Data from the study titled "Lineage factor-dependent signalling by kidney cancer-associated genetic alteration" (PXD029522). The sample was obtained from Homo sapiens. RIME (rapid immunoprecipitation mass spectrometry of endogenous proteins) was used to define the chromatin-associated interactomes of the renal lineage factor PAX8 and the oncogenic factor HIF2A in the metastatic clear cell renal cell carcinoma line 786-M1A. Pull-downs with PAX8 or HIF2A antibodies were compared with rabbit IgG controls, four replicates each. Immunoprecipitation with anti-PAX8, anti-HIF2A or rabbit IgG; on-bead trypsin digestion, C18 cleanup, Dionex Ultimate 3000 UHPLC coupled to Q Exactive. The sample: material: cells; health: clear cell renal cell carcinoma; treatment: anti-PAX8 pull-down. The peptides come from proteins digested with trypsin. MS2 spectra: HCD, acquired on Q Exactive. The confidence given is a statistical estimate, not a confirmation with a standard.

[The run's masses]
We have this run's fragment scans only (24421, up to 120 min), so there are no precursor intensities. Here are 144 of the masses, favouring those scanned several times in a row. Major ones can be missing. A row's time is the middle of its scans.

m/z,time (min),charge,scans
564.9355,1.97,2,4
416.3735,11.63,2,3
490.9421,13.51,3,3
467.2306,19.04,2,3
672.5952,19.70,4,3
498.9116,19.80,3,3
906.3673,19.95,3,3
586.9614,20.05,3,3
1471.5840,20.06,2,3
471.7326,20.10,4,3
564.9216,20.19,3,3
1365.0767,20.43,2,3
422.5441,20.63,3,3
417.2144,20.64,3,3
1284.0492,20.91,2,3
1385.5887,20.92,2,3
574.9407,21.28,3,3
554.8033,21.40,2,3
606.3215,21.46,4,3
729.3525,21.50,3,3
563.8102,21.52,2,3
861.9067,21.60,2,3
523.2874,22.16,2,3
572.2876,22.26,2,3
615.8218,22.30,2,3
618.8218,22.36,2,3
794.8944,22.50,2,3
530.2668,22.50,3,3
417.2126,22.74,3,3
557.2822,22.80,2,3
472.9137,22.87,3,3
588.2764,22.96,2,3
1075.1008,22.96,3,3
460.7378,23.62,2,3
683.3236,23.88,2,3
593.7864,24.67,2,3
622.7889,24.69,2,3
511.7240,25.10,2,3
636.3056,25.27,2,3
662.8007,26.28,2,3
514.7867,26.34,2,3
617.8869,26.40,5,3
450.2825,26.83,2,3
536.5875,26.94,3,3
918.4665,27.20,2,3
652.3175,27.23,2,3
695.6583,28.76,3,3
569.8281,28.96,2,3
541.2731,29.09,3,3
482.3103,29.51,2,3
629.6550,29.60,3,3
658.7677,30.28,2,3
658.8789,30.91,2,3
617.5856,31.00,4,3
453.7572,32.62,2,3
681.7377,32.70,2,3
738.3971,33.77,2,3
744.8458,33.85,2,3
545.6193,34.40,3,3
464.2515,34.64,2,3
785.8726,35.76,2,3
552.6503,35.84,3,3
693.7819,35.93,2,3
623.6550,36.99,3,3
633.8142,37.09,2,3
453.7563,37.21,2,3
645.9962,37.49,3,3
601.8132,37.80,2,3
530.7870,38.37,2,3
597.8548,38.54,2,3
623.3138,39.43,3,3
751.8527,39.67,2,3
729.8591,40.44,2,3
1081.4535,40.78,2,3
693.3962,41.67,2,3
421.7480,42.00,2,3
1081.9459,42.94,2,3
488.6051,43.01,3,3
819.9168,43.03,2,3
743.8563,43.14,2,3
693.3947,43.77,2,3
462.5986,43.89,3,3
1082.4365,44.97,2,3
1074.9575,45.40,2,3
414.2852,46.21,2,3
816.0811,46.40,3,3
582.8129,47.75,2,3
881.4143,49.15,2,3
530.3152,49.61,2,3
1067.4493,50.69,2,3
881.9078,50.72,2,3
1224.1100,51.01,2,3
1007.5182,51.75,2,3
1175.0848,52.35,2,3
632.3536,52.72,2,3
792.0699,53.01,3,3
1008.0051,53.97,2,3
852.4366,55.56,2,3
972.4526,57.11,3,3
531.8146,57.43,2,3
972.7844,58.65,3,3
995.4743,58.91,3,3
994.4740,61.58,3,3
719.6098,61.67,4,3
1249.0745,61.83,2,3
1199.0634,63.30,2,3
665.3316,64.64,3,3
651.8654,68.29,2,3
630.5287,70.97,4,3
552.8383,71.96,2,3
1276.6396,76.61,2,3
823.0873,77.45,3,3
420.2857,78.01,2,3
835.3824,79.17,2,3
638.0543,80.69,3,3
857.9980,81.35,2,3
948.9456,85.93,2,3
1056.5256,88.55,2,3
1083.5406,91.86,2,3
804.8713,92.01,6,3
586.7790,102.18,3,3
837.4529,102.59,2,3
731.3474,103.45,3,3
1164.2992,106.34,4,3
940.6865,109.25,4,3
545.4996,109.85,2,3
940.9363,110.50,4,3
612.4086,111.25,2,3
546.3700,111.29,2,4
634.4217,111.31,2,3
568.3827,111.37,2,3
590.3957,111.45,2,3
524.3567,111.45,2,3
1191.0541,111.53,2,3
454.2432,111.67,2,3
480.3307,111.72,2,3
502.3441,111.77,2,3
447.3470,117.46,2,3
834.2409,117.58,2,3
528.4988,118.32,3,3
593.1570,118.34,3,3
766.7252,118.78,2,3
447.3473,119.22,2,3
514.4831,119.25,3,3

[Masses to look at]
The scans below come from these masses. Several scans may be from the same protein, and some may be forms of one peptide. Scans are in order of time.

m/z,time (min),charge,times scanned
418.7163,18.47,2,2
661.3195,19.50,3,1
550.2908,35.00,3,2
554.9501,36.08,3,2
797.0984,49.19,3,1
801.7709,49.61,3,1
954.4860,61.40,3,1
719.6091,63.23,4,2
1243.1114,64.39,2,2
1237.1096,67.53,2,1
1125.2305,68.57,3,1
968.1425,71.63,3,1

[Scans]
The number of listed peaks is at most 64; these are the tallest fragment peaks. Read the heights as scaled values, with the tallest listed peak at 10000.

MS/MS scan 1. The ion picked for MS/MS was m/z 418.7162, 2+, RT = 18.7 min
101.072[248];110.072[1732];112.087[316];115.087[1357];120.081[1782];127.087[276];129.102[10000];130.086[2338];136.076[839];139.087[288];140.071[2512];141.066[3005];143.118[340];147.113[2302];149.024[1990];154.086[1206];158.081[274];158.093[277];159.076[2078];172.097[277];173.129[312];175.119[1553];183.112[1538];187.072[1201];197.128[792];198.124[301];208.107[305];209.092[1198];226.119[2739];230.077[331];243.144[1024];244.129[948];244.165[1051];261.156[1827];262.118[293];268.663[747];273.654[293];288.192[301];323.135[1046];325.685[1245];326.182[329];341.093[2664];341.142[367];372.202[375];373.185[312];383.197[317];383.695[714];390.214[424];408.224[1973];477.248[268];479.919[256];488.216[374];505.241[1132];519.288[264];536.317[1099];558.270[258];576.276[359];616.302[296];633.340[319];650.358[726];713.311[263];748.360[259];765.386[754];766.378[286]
Peak labels: 120.081 imm F, 129.102 y1-H2O, 130.086 y1-NH3, 147.113 y1, 159.076 a2, 187.072 b2, 243.144 y2-H2O, 244.129 y2-NH3, 261.156 y2, 268.663 y4(2+), 325.685 y5(2+), 383.197 y6(2+), 390.214 y3-H2O, 408.224 y3, 505.241 internal-DNKF, 519.288 y4-NH3, 536.317 y4, 558.270 b5-H2O, 576.276 b5, 633.340 y5-NH3, 650.358 y5, 748.360 y6-NH3, 765.386 y6
ID: ADNKFNK
Assignment confidence: confident
Protein: Immunoglobulin G-binding protein A (spa, P38507, Staphylococcus aureus), a common contaminant

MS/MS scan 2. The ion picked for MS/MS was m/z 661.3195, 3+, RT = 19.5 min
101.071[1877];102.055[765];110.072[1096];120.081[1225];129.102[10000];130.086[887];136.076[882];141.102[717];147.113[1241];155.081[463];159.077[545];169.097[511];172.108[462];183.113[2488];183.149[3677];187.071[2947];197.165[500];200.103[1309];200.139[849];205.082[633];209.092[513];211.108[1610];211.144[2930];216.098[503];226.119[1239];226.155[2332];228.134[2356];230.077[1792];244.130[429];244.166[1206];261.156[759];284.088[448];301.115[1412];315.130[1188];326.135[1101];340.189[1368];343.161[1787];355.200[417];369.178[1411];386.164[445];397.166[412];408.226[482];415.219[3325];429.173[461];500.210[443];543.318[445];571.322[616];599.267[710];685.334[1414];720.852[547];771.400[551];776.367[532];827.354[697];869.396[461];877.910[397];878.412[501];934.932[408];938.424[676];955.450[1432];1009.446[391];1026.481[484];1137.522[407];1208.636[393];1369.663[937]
Peak labels: nothing assigned
ID: not identified

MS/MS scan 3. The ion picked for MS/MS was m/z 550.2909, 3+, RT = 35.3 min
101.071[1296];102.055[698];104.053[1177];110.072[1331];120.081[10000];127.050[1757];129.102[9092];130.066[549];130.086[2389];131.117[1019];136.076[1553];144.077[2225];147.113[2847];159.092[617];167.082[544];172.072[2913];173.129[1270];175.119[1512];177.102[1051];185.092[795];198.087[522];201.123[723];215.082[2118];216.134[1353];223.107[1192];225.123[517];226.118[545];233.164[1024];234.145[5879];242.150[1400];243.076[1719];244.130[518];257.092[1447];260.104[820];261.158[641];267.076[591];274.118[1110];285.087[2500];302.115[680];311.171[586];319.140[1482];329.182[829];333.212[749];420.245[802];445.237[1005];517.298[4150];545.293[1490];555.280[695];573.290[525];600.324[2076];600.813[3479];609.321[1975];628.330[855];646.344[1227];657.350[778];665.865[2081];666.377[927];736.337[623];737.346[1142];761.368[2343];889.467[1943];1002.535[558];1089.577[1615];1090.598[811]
Peak labels: nothing assigned
ID: no peptide assigned

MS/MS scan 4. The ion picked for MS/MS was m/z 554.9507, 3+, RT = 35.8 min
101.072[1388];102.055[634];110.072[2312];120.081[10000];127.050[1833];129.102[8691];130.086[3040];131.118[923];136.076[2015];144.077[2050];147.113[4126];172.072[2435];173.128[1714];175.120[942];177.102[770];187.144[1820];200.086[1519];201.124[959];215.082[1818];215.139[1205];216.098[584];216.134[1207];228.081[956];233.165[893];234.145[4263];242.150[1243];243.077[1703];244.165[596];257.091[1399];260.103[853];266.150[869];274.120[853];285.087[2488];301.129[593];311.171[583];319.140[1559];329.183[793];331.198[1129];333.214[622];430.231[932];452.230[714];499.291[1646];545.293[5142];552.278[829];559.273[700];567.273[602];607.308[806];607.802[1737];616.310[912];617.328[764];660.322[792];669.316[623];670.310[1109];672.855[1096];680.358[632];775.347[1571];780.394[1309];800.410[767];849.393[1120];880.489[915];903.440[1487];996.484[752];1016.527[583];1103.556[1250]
Peak labels: 101.072 imm Q, 120.081 imm F, 129.102 y1-H2O, 130.086 y1-NH3, 144.077 a2, 147.113 y1, 172.072 b2, 173.128 internal-SL-CO, 201.124 internal-SL, 216.098 internal-QS, 216.134 y2-H2O, 234.145 y2, 242.150 internal-IQ, 301.129 b3-H2O, 311.171 internal-IQS-H2O, 319.140 b3, 329.183 internal-IQS, 333.214 y3, 430.231 y4-H2O, 545.293 y5, 552.278 y10(2+), 607.308 y11-H2O(2+), 607.802 y11-NH3(2+), 616.310 y11(2+), 660.322 y6, 672.855 y12(2+), 775.347 y7, 903.440 y8, 1016.527 y9, 1103.556 y10
ID: NGFIQSLKDDPS(+27.99)VSK
Assignment confidence: fairly confident
Protein: Immunoglobulin G-binding protein A (spa, P38507, Staphylococcus aureus), a common contaminant

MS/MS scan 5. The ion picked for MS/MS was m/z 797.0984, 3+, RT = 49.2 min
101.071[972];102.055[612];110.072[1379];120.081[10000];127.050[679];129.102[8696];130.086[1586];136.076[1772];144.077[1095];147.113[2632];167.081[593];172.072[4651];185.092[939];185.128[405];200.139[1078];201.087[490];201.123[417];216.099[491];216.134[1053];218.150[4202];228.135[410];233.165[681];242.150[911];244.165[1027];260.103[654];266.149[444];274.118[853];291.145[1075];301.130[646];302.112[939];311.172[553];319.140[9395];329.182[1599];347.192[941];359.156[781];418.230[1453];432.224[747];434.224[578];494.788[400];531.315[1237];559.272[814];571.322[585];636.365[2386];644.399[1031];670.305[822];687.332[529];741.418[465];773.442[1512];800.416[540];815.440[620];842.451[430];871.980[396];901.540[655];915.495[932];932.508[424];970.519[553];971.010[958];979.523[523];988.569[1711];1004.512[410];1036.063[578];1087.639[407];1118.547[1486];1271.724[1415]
Against scan 4, this peptide measures about 726.44 Da heavier. Shared peaks include scan 4's b2, b3 and y1. Shifted by that mass, divided by the ion's charge: that scan's y5 to 1271.724 (y12 here), y10(2+) to 915.495 (y17(2+) here), y11(2+) to 979.523 (y18(2+) here), y12(2+) to 1036.063 (y19(2+) here).
Peak labels: 101.071 imm Q, 102.055 imm E, 120.081 imm F, 129.102 y1-H2O, 130.086 y1-NH3, 144.077 a2, 147.113 y1, 167.081 internal-PS-H2O, 172.072 b2, 185.092 internal-PS, 185.128 internal-LA, 200.139 y2-H2O, 201.087 internal-AE, 201.123 y2-NH3, 216.099 internal-QS, 216.134 internal-SK, 218.150 y2, 242.150 internal-IQ, 291.145 a3, 301.130 b3-H2O, 302.112 b3-NH3, 319.140 b3, 329.182 y3-H2O, 347.192 y3, 359.156 internal-KDD, 418.230 y4, 432.224 b4, 494.788 y9(2+), 531.315 y5, 636.365 y12(2+), 644.399 y6, 773.442 y7, 815.440 y15(2+), 871.980 y16(2+), 901.540 y8, 915.495 y17(2+), 970.519 y18-H2O(2+), 971.010 y18-NH3(2+), 979.523 y18(2+), 988.569 y9, 1036.063 y19(2+), 1087.639 y10, 1118.547 b10, 1271.724 y12
ID: NGFIQSLKDDPSVSKEILAEAK
Assignment confidence: confident
Protein: Immunoglobulin G-binding protein A (spa, P38507, Staphylococcus aureus), a common contaminant

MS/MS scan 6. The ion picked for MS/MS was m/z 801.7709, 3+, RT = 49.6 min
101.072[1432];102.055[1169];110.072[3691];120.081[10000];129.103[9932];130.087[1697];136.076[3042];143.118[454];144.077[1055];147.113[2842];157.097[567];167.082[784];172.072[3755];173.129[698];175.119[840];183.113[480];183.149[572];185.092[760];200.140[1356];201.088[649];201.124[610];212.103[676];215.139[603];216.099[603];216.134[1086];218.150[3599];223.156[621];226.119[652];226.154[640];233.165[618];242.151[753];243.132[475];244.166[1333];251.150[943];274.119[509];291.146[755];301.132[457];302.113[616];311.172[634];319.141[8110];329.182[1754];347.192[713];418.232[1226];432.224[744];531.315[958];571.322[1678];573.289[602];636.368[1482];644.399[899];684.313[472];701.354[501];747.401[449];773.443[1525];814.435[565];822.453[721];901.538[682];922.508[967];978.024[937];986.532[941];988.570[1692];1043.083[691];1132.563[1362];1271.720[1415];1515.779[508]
Peak labels: nothing assigned
ID: not identified

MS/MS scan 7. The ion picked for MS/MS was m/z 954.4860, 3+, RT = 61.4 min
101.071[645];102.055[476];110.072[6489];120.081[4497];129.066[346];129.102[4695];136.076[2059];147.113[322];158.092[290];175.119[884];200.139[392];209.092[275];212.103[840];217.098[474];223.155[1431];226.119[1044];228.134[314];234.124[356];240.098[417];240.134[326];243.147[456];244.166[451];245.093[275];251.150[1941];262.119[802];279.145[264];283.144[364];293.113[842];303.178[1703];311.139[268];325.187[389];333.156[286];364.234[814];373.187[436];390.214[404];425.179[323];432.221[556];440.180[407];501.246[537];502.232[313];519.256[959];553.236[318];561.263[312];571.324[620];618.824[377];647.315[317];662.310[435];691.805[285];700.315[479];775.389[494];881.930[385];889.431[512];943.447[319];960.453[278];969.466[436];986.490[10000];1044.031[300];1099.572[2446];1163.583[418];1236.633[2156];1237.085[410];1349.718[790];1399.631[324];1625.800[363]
Peak labels: 101.071 imm Q, 102.055 imm E, 110.072 imm H, 120.081 imm F, 136.076 imm Y, 158.092 y1-NH3, 175.119 y1, 200.139 internal-NL-CO, 212.103 internal-PN, 223.155 internal-LH-CO, 228.134 internal-NL, 234.124 a2, 243.147 internal-NK, 245.093 b2-NH3, 251.150 internal-LH, 262.119 b2, 283.144 internal-FY-CO, 293.113 internal-YE, 303.178 y2, 311.139 internal-FY, 325.187 internal-LPN, 333.156 internal-NAF, 364.234 internal-ILH, 373.187 b3-NH3, 390.214 b3, 432.221 y3, 440.180 internal-FYE, 501.246 b4-H2O, 502.232 b4-NH3, 519.256 b4, 561.263 y4, 618.824 y10(2+), 647.315 b5, 662.310 y5, 691.805 b11-NH3(2+), 700.315 b11(2+), 775.389 y6, 881.930 b14(2+), 960.453 b8, 969.466 y8-NH3, 986.490 y8, 1044.031 b17(2+), 1099.572 y9, 1163.583 y19-NH3(2+), 1236.633 y10, 1349.718 y11, 1399.631 b11, 1625.800 b13
ID: FNKEQQNAFYEILHLPNLTEEQR
Assignment confidence: confident
Protein: Immunoglobulin G-binding protein A (spa, P38507, Staphylococcus aureus), a common contaminant

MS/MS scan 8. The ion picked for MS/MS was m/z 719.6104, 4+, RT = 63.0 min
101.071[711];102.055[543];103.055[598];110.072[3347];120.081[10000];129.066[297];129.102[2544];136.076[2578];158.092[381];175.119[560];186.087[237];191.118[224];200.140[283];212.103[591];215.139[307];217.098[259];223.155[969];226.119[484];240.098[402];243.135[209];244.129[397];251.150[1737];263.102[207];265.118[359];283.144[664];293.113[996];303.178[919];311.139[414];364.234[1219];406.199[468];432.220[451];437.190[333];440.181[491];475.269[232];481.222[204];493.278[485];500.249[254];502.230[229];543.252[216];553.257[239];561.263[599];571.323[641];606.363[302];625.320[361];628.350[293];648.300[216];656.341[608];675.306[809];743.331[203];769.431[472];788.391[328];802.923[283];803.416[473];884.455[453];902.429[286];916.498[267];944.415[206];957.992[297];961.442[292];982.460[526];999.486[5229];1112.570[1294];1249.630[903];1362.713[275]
Peak labels: 101.071 imm Q, 102.055 imm E, 110.072 imm H, 120.081 imm F, 136.076 imm Y, 158.092 y1-NH3, 175.119 y1, 186.087 internal-NA, 212.103 internal-PN, 215.139 internal-EI-CO, 223.155 internal-LH-CO, 243.135 internal-EI, 244.129 internal-N(+0.98)K, 251.150 internal-LH, 263.102 b2, 265.118 internal-YE-CO, 283.144 internal-FY-CO, 293.113 internal-YE, 303.178 y2, 311.139 internal-FY, 364.234 internal-ILH, 406.199 internal-YEI, 432.220 y3, 437.190 b7-NH3(2+), 440.181 internal-FYE, 481.222 b8(2+), 493.278 internal-EILH, 500.249 y8(2+), 502.230 b4-H2O, 543.252 y4-H2O, 561.263 y4, 625.320 y10(2+), 648.300 b5, 675.306 y5, 788.391 y6, 802.923 y13(2+), 884.455 y14(2+), 902.429 y7, 944.415 b8-NH3, 957.992 y15(2+), 961.442 b8, 982.460 y8-NH3, 999.486 y8, 1112.570 y9, 1249.630 y10, 1362.713 y11
ID: FN(+0.98)KEQQNAFYEILHLPNLNEEQR
Assignment confidence: fairly confident
Protein: Immunoglobulin G-binding protein A (spa, P38507, Staphylococcus aureus), a common contaminant

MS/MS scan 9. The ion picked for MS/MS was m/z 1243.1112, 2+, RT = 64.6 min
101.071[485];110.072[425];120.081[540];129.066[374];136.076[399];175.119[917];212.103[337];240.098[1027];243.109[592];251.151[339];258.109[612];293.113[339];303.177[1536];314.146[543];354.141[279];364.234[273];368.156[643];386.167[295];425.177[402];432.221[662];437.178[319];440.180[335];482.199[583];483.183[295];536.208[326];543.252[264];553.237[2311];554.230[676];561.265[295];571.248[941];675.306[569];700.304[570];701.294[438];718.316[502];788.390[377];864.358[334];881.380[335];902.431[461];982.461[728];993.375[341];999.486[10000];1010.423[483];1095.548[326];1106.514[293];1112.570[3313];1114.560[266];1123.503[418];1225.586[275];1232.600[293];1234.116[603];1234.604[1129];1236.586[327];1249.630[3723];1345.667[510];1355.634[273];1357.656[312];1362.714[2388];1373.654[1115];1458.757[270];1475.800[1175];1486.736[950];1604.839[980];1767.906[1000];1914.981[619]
Against scan 8, the neutral mass is about 390.20 Da lighter. Recurring here: scan 8's y4, y5, y6, y7, y8, y9, y10 and y11. Moved by the same mass: scan 8's b8 to 571.248 (b5 here).
Peak labels: 101.071 imm Q, 110.072 imm H, 120.081 imm F, 136.076 imm Y, 175.119 y1, 212.103 internal-PN, 240.098 b2-H2O, 243.109 internal-QN, 251.151 internal-LH, 258.109 b2, 293.113 internal-YE, 303.177 y2, 314.146 internal-QNA, 364.234 internal-ILH, 368.156 b3-H2O, 386.167 b3, 432.221 y3, 440.180 internal-FYE, 482.199 b4-H2O, 483.183 b4-NH3, 543.252 y4-H2O, 553.237 b5-H2O, 561.265 y4, 571.248 b5, 675.306 y5, 700.304 b6-H2O, 701.294 b6-NH3, 718.316 b6, 788.390 y6, 864.358 b7-NH3, 881.380 b7, 902.431 y7, 982.461 y8-NH3, 999.486 y8, 1010.423 b8, 1095.548 y9-NH3, 1112.570 y9, 1114.560 y18(2+), 1123.503 b9, 1232.600 y10-NH3, 1234.604 p-NH3(2+), 1236.586 b10, 1249.630 y10, 1355.634 b11-H2O, 1362.714 y11, 1373.654 b11, 1475.800 y12, 1486.736 b12, 1604.839 y13, 1767.906 y14, 1914.981 y15
ID: EQQNAFYEILHLPNLNEEQR
Assignment confidence: confident
Protein: Immunoglobulin G-binding protein A (spa, P38507, Staphylococcus aureus), a common contaminant

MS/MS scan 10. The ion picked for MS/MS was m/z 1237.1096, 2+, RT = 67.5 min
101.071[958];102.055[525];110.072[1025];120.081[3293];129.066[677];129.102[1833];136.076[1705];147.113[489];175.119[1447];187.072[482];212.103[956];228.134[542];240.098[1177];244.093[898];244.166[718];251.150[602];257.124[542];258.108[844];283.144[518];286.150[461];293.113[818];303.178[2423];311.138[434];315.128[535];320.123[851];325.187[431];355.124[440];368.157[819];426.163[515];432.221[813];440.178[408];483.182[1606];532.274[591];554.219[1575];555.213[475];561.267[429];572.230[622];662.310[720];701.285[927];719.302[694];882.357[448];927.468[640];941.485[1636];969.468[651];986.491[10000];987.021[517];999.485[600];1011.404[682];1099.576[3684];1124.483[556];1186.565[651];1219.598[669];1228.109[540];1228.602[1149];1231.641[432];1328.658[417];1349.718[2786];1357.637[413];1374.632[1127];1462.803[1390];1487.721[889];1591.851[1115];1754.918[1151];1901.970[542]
Compared with scan 7, this peptide measures about 388.23 Da lighter. Recurring here: scan 7's y1, y2, y3, y4, y5, y8, y9 and y11. Moved by the same mass: scan 7's b8 to 572.230 (b5 here), b11 to 1011.404 (b8 here).
Peak labels: 101.071 imm Q, 102.055 a1, 110.072 imm H, 120.081 imm F, 136.076 imm Y, 175.119 y1, 187.072 internal-N(+0.98)A, 212.103 internal-PN, 228.134 internal-NL, 240.098 b2-H2O, 244.093 internal-QN(+0.98), 251.150 internal-LH, 257.124 internal-QQ, 258.108 b2, 283.144 internal-FY-CO, 286.150 y2-NH3, 293.113 internal-YE, 303.178 y2, 311.138 internal-FY, 315.128 internal-QN(+0.98)A, 325.187 internal-LPN, 368.157 b3-H2O, 432.221 y3, 483.182 b4-H2O, 554.219 b5-H2O, 555.213 b5-NH3, 561.267 y4, 572.230 b5, 662.310 y5, 701.285 b6-H2O, 719.302 b6, 882.357 b7, 969.468 y8-NH3, 986.491 y8, 987.021 y16(2+), 1011.404 b8, 1099.576 y9, 1124.483 b9, 1219.598 y10-NH3, 1228.109 p-H2O(2+), 1228.602 p-NH3(2+), 1349.718 y11, 1374.632 b11, 1462.803 y12, 1487.721 b12, 1591.851 y13, 1754.918 y14, 1901.970 y15
ID: EQQN(+0.98)AFYEILHLPNLTEEQR
Assignment confidence: fairly confident
Protein: Immunoglobulin G-binding protein A (spa, P38507, Staphylococcus aureus), a common contaminant

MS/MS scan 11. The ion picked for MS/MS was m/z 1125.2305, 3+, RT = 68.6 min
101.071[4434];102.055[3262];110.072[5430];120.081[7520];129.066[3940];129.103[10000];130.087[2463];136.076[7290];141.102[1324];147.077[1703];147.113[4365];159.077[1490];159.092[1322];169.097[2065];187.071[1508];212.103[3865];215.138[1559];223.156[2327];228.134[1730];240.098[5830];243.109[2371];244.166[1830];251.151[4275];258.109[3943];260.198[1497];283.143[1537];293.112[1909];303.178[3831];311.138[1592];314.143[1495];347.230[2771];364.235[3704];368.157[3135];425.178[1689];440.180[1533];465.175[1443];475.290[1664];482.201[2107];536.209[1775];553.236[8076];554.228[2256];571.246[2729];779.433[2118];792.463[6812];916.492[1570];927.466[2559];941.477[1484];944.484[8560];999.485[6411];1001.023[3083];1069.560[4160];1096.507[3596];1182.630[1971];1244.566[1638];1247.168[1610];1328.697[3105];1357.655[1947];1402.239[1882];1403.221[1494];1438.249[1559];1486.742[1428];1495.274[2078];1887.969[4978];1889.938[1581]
Compared with scan 9, the neutral mass is about 888.46 Da heavier. Recurring here: scan 9's b2, b5 and b12. Moved by the same mass: scan 9's y8 to 1887.969 (y16 here).
Peak labels: 101.071 imm Q, 102.055 a1, 110.072 imm H, 120.081 imm F, 129.103 y1-H2O, 130.087 y1-NH3, 136.076 imm Y, 147.113 y1, 212.103 internal-PN, 223.156 internal-LH-CO, 228.134 internal-NL, 240.098 b2-H2O, 243.109 internal-QN, 251.151 internal-LH, 258.109 b2, 260.198 y2, 283.143 internal-FY-CO, 293.112 internal-YE, 311.138 internal-FY, 347.230 y3, 364.235 internal-ILH, 368.157 b3-H2O, 440.180 internal-FYE, 475.290 y4, 482.201 b4-H2O, 553.236 b5-H2O, 554.228 b5-NH3, 571.246 b5, 792.463 y7, 944.484 y16(2+), 1001.023 y17(2+), 1069.560 y18(2+), 1182.630 y20(2+), 1247.168 y21(2+), 1328.697 y22(2+), 1402.239 y23(2+), 1486.742 b12, 1887.969 y16
ID: EQQNAFYEILHLPNLNEEQRN(+0.98)GFIQSLK
Assignment confidence: leaning
Protein: Immunoglobulin G-binding protein A (spa, P38507, Staphylococcus aureus), a common contaminant, if the peptide is right

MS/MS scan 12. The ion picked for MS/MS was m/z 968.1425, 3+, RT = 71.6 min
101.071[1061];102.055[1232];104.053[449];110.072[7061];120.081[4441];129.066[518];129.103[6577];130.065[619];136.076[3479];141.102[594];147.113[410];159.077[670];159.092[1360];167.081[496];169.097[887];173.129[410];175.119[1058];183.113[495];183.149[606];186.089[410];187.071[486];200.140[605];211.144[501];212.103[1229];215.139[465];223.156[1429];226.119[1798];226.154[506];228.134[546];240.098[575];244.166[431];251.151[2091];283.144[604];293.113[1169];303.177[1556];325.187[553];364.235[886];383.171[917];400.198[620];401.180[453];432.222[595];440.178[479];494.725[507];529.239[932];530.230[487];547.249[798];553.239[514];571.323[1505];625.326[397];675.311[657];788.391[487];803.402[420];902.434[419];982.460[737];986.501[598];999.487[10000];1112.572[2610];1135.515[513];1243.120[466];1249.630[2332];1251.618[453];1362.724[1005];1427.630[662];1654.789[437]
Against scan 8, the neutral mass is about 26.99 Da heavier. Recurring here: scan 8's y3, y6, y7, y8, y9, y10, y10(2+) and y11. Shifted by that mass, divided by the ion's charge: scan 8's b8(2+) to 494.725.
Peak labels: 101.071 imm Q, 102.055 imm E, 110.072 imm H, 120.081 imm F, 136.076 imm Y, 175.119 y1, 183.149 internal-LP-CO, 186.089 internal-NA, 200.140 internal-NL-CO, 211.144 internal-LP, 212.103 internal-PN, 223.156 internal-LH-CO, 228.134 internal-NL, 251.151 internal-LH, 293.113 internal-YE, 303.177 y2, 325.187 internal-LPN, 364.235 internal-ILH, 400.198 b3-H2O, 401.180 b3-NH3, 432.222 y3, 494.725 b8(2+), 529.239 b4-H2O, 530.230 b4-NH3, 547.249 b4, 625.326 y10(2+), 675.311 b5, 788.391 y6, 902.434 y7, 982.460 y8-NH3, 999.487 y8, 1112.572 y9, 1135.515 b9, 1243.120 y20(2+), 1249.630 y10, 1362.724 y11, 1427.630 b11
ID: (+27.99)-FNKEQQNAFYEILHLPNLNEEQR
Assignment confidence: leaning
Protein: Immunoglobulin G-binding protein A (spa, P38507, Staphylococcus aureus), a common contaminant, if the peptide is right

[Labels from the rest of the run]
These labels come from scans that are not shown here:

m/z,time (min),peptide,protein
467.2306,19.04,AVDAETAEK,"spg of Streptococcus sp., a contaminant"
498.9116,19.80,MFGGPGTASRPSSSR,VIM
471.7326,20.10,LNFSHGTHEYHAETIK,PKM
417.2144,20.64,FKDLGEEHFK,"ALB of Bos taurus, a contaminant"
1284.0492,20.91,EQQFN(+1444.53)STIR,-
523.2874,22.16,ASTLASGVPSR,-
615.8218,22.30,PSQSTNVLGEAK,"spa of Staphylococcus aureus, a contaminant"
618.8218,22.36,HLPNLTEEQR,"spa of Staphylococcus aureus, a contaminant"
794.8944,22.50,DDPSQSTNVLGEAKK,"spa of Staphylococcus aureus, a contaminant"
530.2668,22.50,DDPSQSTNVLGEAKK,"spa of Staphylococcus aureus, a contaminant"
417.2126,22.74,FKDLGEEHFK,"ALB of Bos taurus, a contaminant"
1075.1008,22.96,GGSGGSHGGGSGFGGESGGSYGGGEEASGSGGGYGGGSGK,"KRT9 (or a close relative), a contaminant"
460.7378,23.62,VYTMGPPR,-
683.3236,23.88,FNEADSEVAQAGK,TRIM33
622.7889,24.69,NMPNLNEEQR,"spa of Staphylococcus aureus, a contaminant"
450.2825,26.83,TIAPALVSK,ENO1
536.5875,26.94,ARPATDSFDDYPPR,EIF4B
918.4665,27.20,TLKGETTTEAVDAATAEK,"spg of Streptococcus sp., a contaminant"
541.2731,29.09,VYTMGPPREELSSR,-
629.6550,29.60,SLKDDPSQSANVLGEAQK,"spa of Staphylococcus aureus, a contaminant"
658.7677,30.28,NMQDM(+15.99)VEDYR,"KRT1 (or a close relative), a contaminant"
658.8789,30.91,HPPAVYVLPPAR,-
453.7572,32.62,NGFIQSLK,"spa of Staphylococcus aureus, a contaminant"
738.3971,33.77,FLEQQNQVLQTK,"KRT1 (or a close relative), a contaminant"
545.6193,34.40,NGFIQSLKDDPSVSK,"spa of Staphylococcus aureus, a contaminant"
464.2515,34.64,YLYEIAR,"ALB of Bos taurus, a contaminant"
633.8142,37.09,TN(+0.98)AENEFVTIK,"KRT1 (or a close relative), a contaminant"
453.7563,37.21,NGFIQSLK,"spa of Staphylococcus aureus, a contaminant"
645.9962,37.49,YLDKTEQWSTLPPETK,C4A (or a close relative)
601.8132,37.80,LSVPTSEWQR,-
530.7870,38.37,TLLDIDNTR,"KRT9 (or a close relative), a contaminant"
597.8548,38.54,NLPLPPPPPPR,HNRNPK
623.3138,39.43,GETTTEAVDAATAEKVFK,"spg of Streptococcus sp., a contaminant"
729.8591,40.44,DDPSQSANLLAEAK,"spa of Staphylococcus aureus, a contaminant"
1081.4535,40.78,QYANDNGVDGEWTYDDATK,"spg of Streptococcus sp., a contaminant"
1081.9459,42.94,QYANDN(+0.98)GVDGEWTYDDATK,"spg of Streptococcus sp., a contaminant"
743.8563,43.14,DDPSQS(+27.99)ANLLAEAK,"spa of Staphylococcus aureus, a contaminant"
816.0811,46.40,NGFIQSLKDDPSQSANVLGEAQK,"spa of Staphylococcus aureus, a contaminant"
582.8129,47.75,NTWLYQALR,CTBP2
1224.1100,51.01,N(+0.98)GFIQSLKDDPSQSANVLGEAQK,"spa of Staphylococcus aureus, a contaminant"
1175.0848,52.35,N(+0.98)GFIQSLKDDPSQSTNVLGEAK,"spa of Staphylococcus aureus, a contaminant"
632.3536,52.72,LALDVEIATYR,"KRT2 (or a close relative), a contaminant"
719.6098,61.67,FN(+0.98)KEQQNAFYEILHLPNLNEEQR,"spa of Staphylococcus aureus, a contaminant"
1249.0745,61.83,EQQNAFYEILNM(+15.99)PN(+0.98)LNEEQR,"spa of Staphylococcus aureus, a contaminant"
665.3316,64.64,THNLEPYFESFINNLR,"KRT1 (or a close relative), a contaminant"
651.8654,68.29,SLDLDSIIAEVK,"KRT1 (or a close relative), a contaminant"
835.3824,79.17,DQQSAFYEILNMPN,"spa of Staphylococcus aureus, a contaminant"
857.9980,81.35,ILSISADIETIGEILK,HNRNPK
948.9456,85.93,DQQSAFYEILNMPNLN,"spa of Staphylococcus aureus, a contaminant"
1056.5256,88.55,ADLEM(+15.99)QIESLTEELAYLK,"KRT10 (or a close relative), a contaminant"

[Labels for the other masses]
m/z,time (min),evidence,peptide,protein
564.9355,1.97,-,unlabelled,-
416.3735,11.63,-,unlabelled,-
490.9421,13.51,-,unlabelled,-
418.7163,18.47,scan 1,ADNKFNK,"spa of Staphylococcus aureus, a contaminant"
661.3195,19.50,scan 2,unlabelled,-
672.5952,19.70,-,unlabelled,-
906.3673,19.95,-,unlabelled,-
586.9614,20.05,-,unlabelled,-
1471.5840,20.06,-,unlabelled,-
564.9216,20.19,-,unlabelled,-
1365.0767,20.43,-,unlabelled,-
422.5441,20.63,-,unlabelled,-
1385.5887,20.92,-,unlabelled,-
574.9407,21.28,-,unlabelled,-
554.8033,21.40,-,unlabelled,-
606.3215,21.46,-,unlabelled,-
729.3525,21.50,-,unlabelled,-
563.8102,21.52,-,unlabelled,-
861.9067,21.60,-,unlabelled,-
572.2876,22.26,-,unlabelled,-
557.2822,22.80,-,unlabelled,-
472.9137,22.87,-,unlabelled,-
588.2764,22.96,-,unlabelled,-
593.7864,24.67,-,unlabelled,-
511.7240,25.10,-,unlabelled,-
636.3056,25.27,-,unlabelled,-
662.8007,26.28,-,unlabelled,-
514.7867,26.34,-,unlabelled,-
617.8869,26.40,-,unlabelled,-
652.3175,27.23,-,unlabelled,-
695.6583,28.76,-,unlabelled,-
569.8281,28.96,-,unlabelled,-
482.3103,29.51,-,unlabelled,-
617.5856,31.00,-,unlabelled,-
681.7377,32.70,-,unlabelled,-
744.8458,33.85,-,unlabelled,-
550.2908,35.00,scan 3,unlabelled,-
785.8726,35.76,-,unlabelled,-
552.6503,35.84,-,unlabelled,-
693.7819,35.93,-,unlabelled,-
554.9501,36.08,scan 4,NGFIQSLKDDPS(+27.99)VSK,"spa of Staphylococcus aureus, a contaminant"
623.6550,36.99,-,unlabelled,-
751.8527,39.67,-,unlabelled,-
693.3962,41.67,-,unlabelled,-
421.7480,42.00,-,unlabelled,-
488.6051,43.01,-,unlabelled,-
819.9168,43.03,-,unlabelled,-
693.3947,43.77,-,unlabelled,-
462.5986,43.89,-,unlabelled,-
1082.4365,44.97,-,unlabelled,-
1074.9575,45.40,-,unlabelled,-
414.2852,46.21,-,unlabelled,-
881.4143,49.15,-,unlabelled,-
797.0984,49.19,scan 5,NGFIQSLKDDPSVSKEILAEAK,"spa of Staphylococcus aureus, a contaminant"
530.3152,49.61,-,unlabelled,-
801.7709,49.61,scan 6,unlabelled,-
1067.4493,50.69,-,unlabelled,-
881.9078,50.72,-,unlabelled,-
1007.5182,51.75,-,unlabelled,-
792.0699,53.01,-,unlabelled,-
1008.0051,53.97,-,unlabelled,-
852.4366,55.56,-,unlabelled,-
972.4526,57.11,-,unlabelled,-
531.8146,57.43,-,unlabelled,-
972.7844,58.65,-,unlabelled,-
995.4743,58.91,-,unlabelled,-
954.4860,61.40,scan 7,FNKEQQNAFYEILHLPNLTEEQR,"spa of Staphylococcus aureus, a contaminant"
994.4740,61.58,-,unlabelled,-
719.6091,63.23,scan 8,FN(+0.98)KEQQNAFYEILHLPNLNEEQR,"spa of Staphylococcus aureus, a contaminant"
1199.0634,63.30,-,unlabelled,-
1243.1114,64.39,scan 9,EQQNAFYEILHLPNLNEEQR,"spa of Staphylococcus aureus, a contaminant"
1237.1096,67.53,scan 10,EQQN(+0.98)AFYEILHLPNLTEEQR,"spa of Staphylococcus aureus, a contaminant"
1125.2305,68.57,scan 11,EQQNAFYEILHLPNLNEEQRN(+0.98)GFIQSLK (uncertain),"spa of Staphylococcus aureus, a contaminant, if the peptide is right"
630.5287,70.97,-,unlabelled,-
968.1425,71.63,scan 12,(+27.99)-FNKEQQNAFYEILHLPNLNEEQR (uncertain),"spa of Staphylococcus aureus, a contaminant, if the peptide is right"
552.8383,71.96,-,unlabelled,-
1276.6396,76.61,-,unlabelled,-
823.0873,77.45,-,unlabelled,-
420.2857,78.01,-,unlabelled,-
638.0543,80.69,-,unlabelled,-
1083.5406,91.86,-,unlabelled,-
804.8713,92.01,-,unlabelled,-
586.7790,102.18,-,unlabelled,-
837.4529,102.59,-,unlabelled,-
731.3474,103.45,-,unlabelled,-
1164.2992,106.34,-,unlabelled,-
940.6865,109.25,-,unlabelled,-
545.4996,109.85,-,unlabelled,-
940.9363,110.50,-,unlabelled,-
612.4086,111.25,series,"likely a PEG-type polymer or detergent, in a series 44.026 Da apart in neutral mass",-
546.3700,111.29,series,"likely a PEG-type polymer or detergent, in a series 44.026 Da apart in neutral mass",-
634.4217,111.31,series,"likely a PEG-type polymer or detergent, in a series 44.026 Da apart in neutral mass",-
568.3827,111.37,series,"likely a PEG-type polymer or detergent, in a series 44.026 Da apart in neutral mass",-
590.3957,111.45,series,"likely a PEG-type polymer or detergent, in a series 44.026 Da apart in neutral mass",-
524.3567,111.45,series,"likely a PEG-type polymer or detergent, in a series 44.026 Da apart in neutral mass",-
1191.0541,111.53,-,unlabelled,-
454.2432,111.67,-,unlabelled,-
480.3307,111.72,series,"likely a PEG-type polymer or detergent, in a series 44.026 Da apart in neutral mass",-
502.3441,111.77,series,"likely a PEG-type polymer or detergent, in a series 44.026 Da apart in neutral mass",-
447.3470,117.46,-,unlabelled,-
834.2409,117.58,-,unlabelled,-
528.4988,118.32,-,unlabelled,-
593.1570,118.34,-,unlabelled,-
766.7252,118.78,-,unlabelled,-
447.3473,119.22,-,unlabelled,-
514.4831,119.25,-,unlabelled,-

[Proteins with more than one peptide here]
- Scans 1, 4, 5, 7, 8, 9 and 10: 7 peptides of Immunoglobulin G-binding protein A (spa, P38507, Staphylococcus aureus), a common contaminant. These scans cover residues 212-238 and 274-318 of its 508 residues. Scans 11 and 12 may belong here too.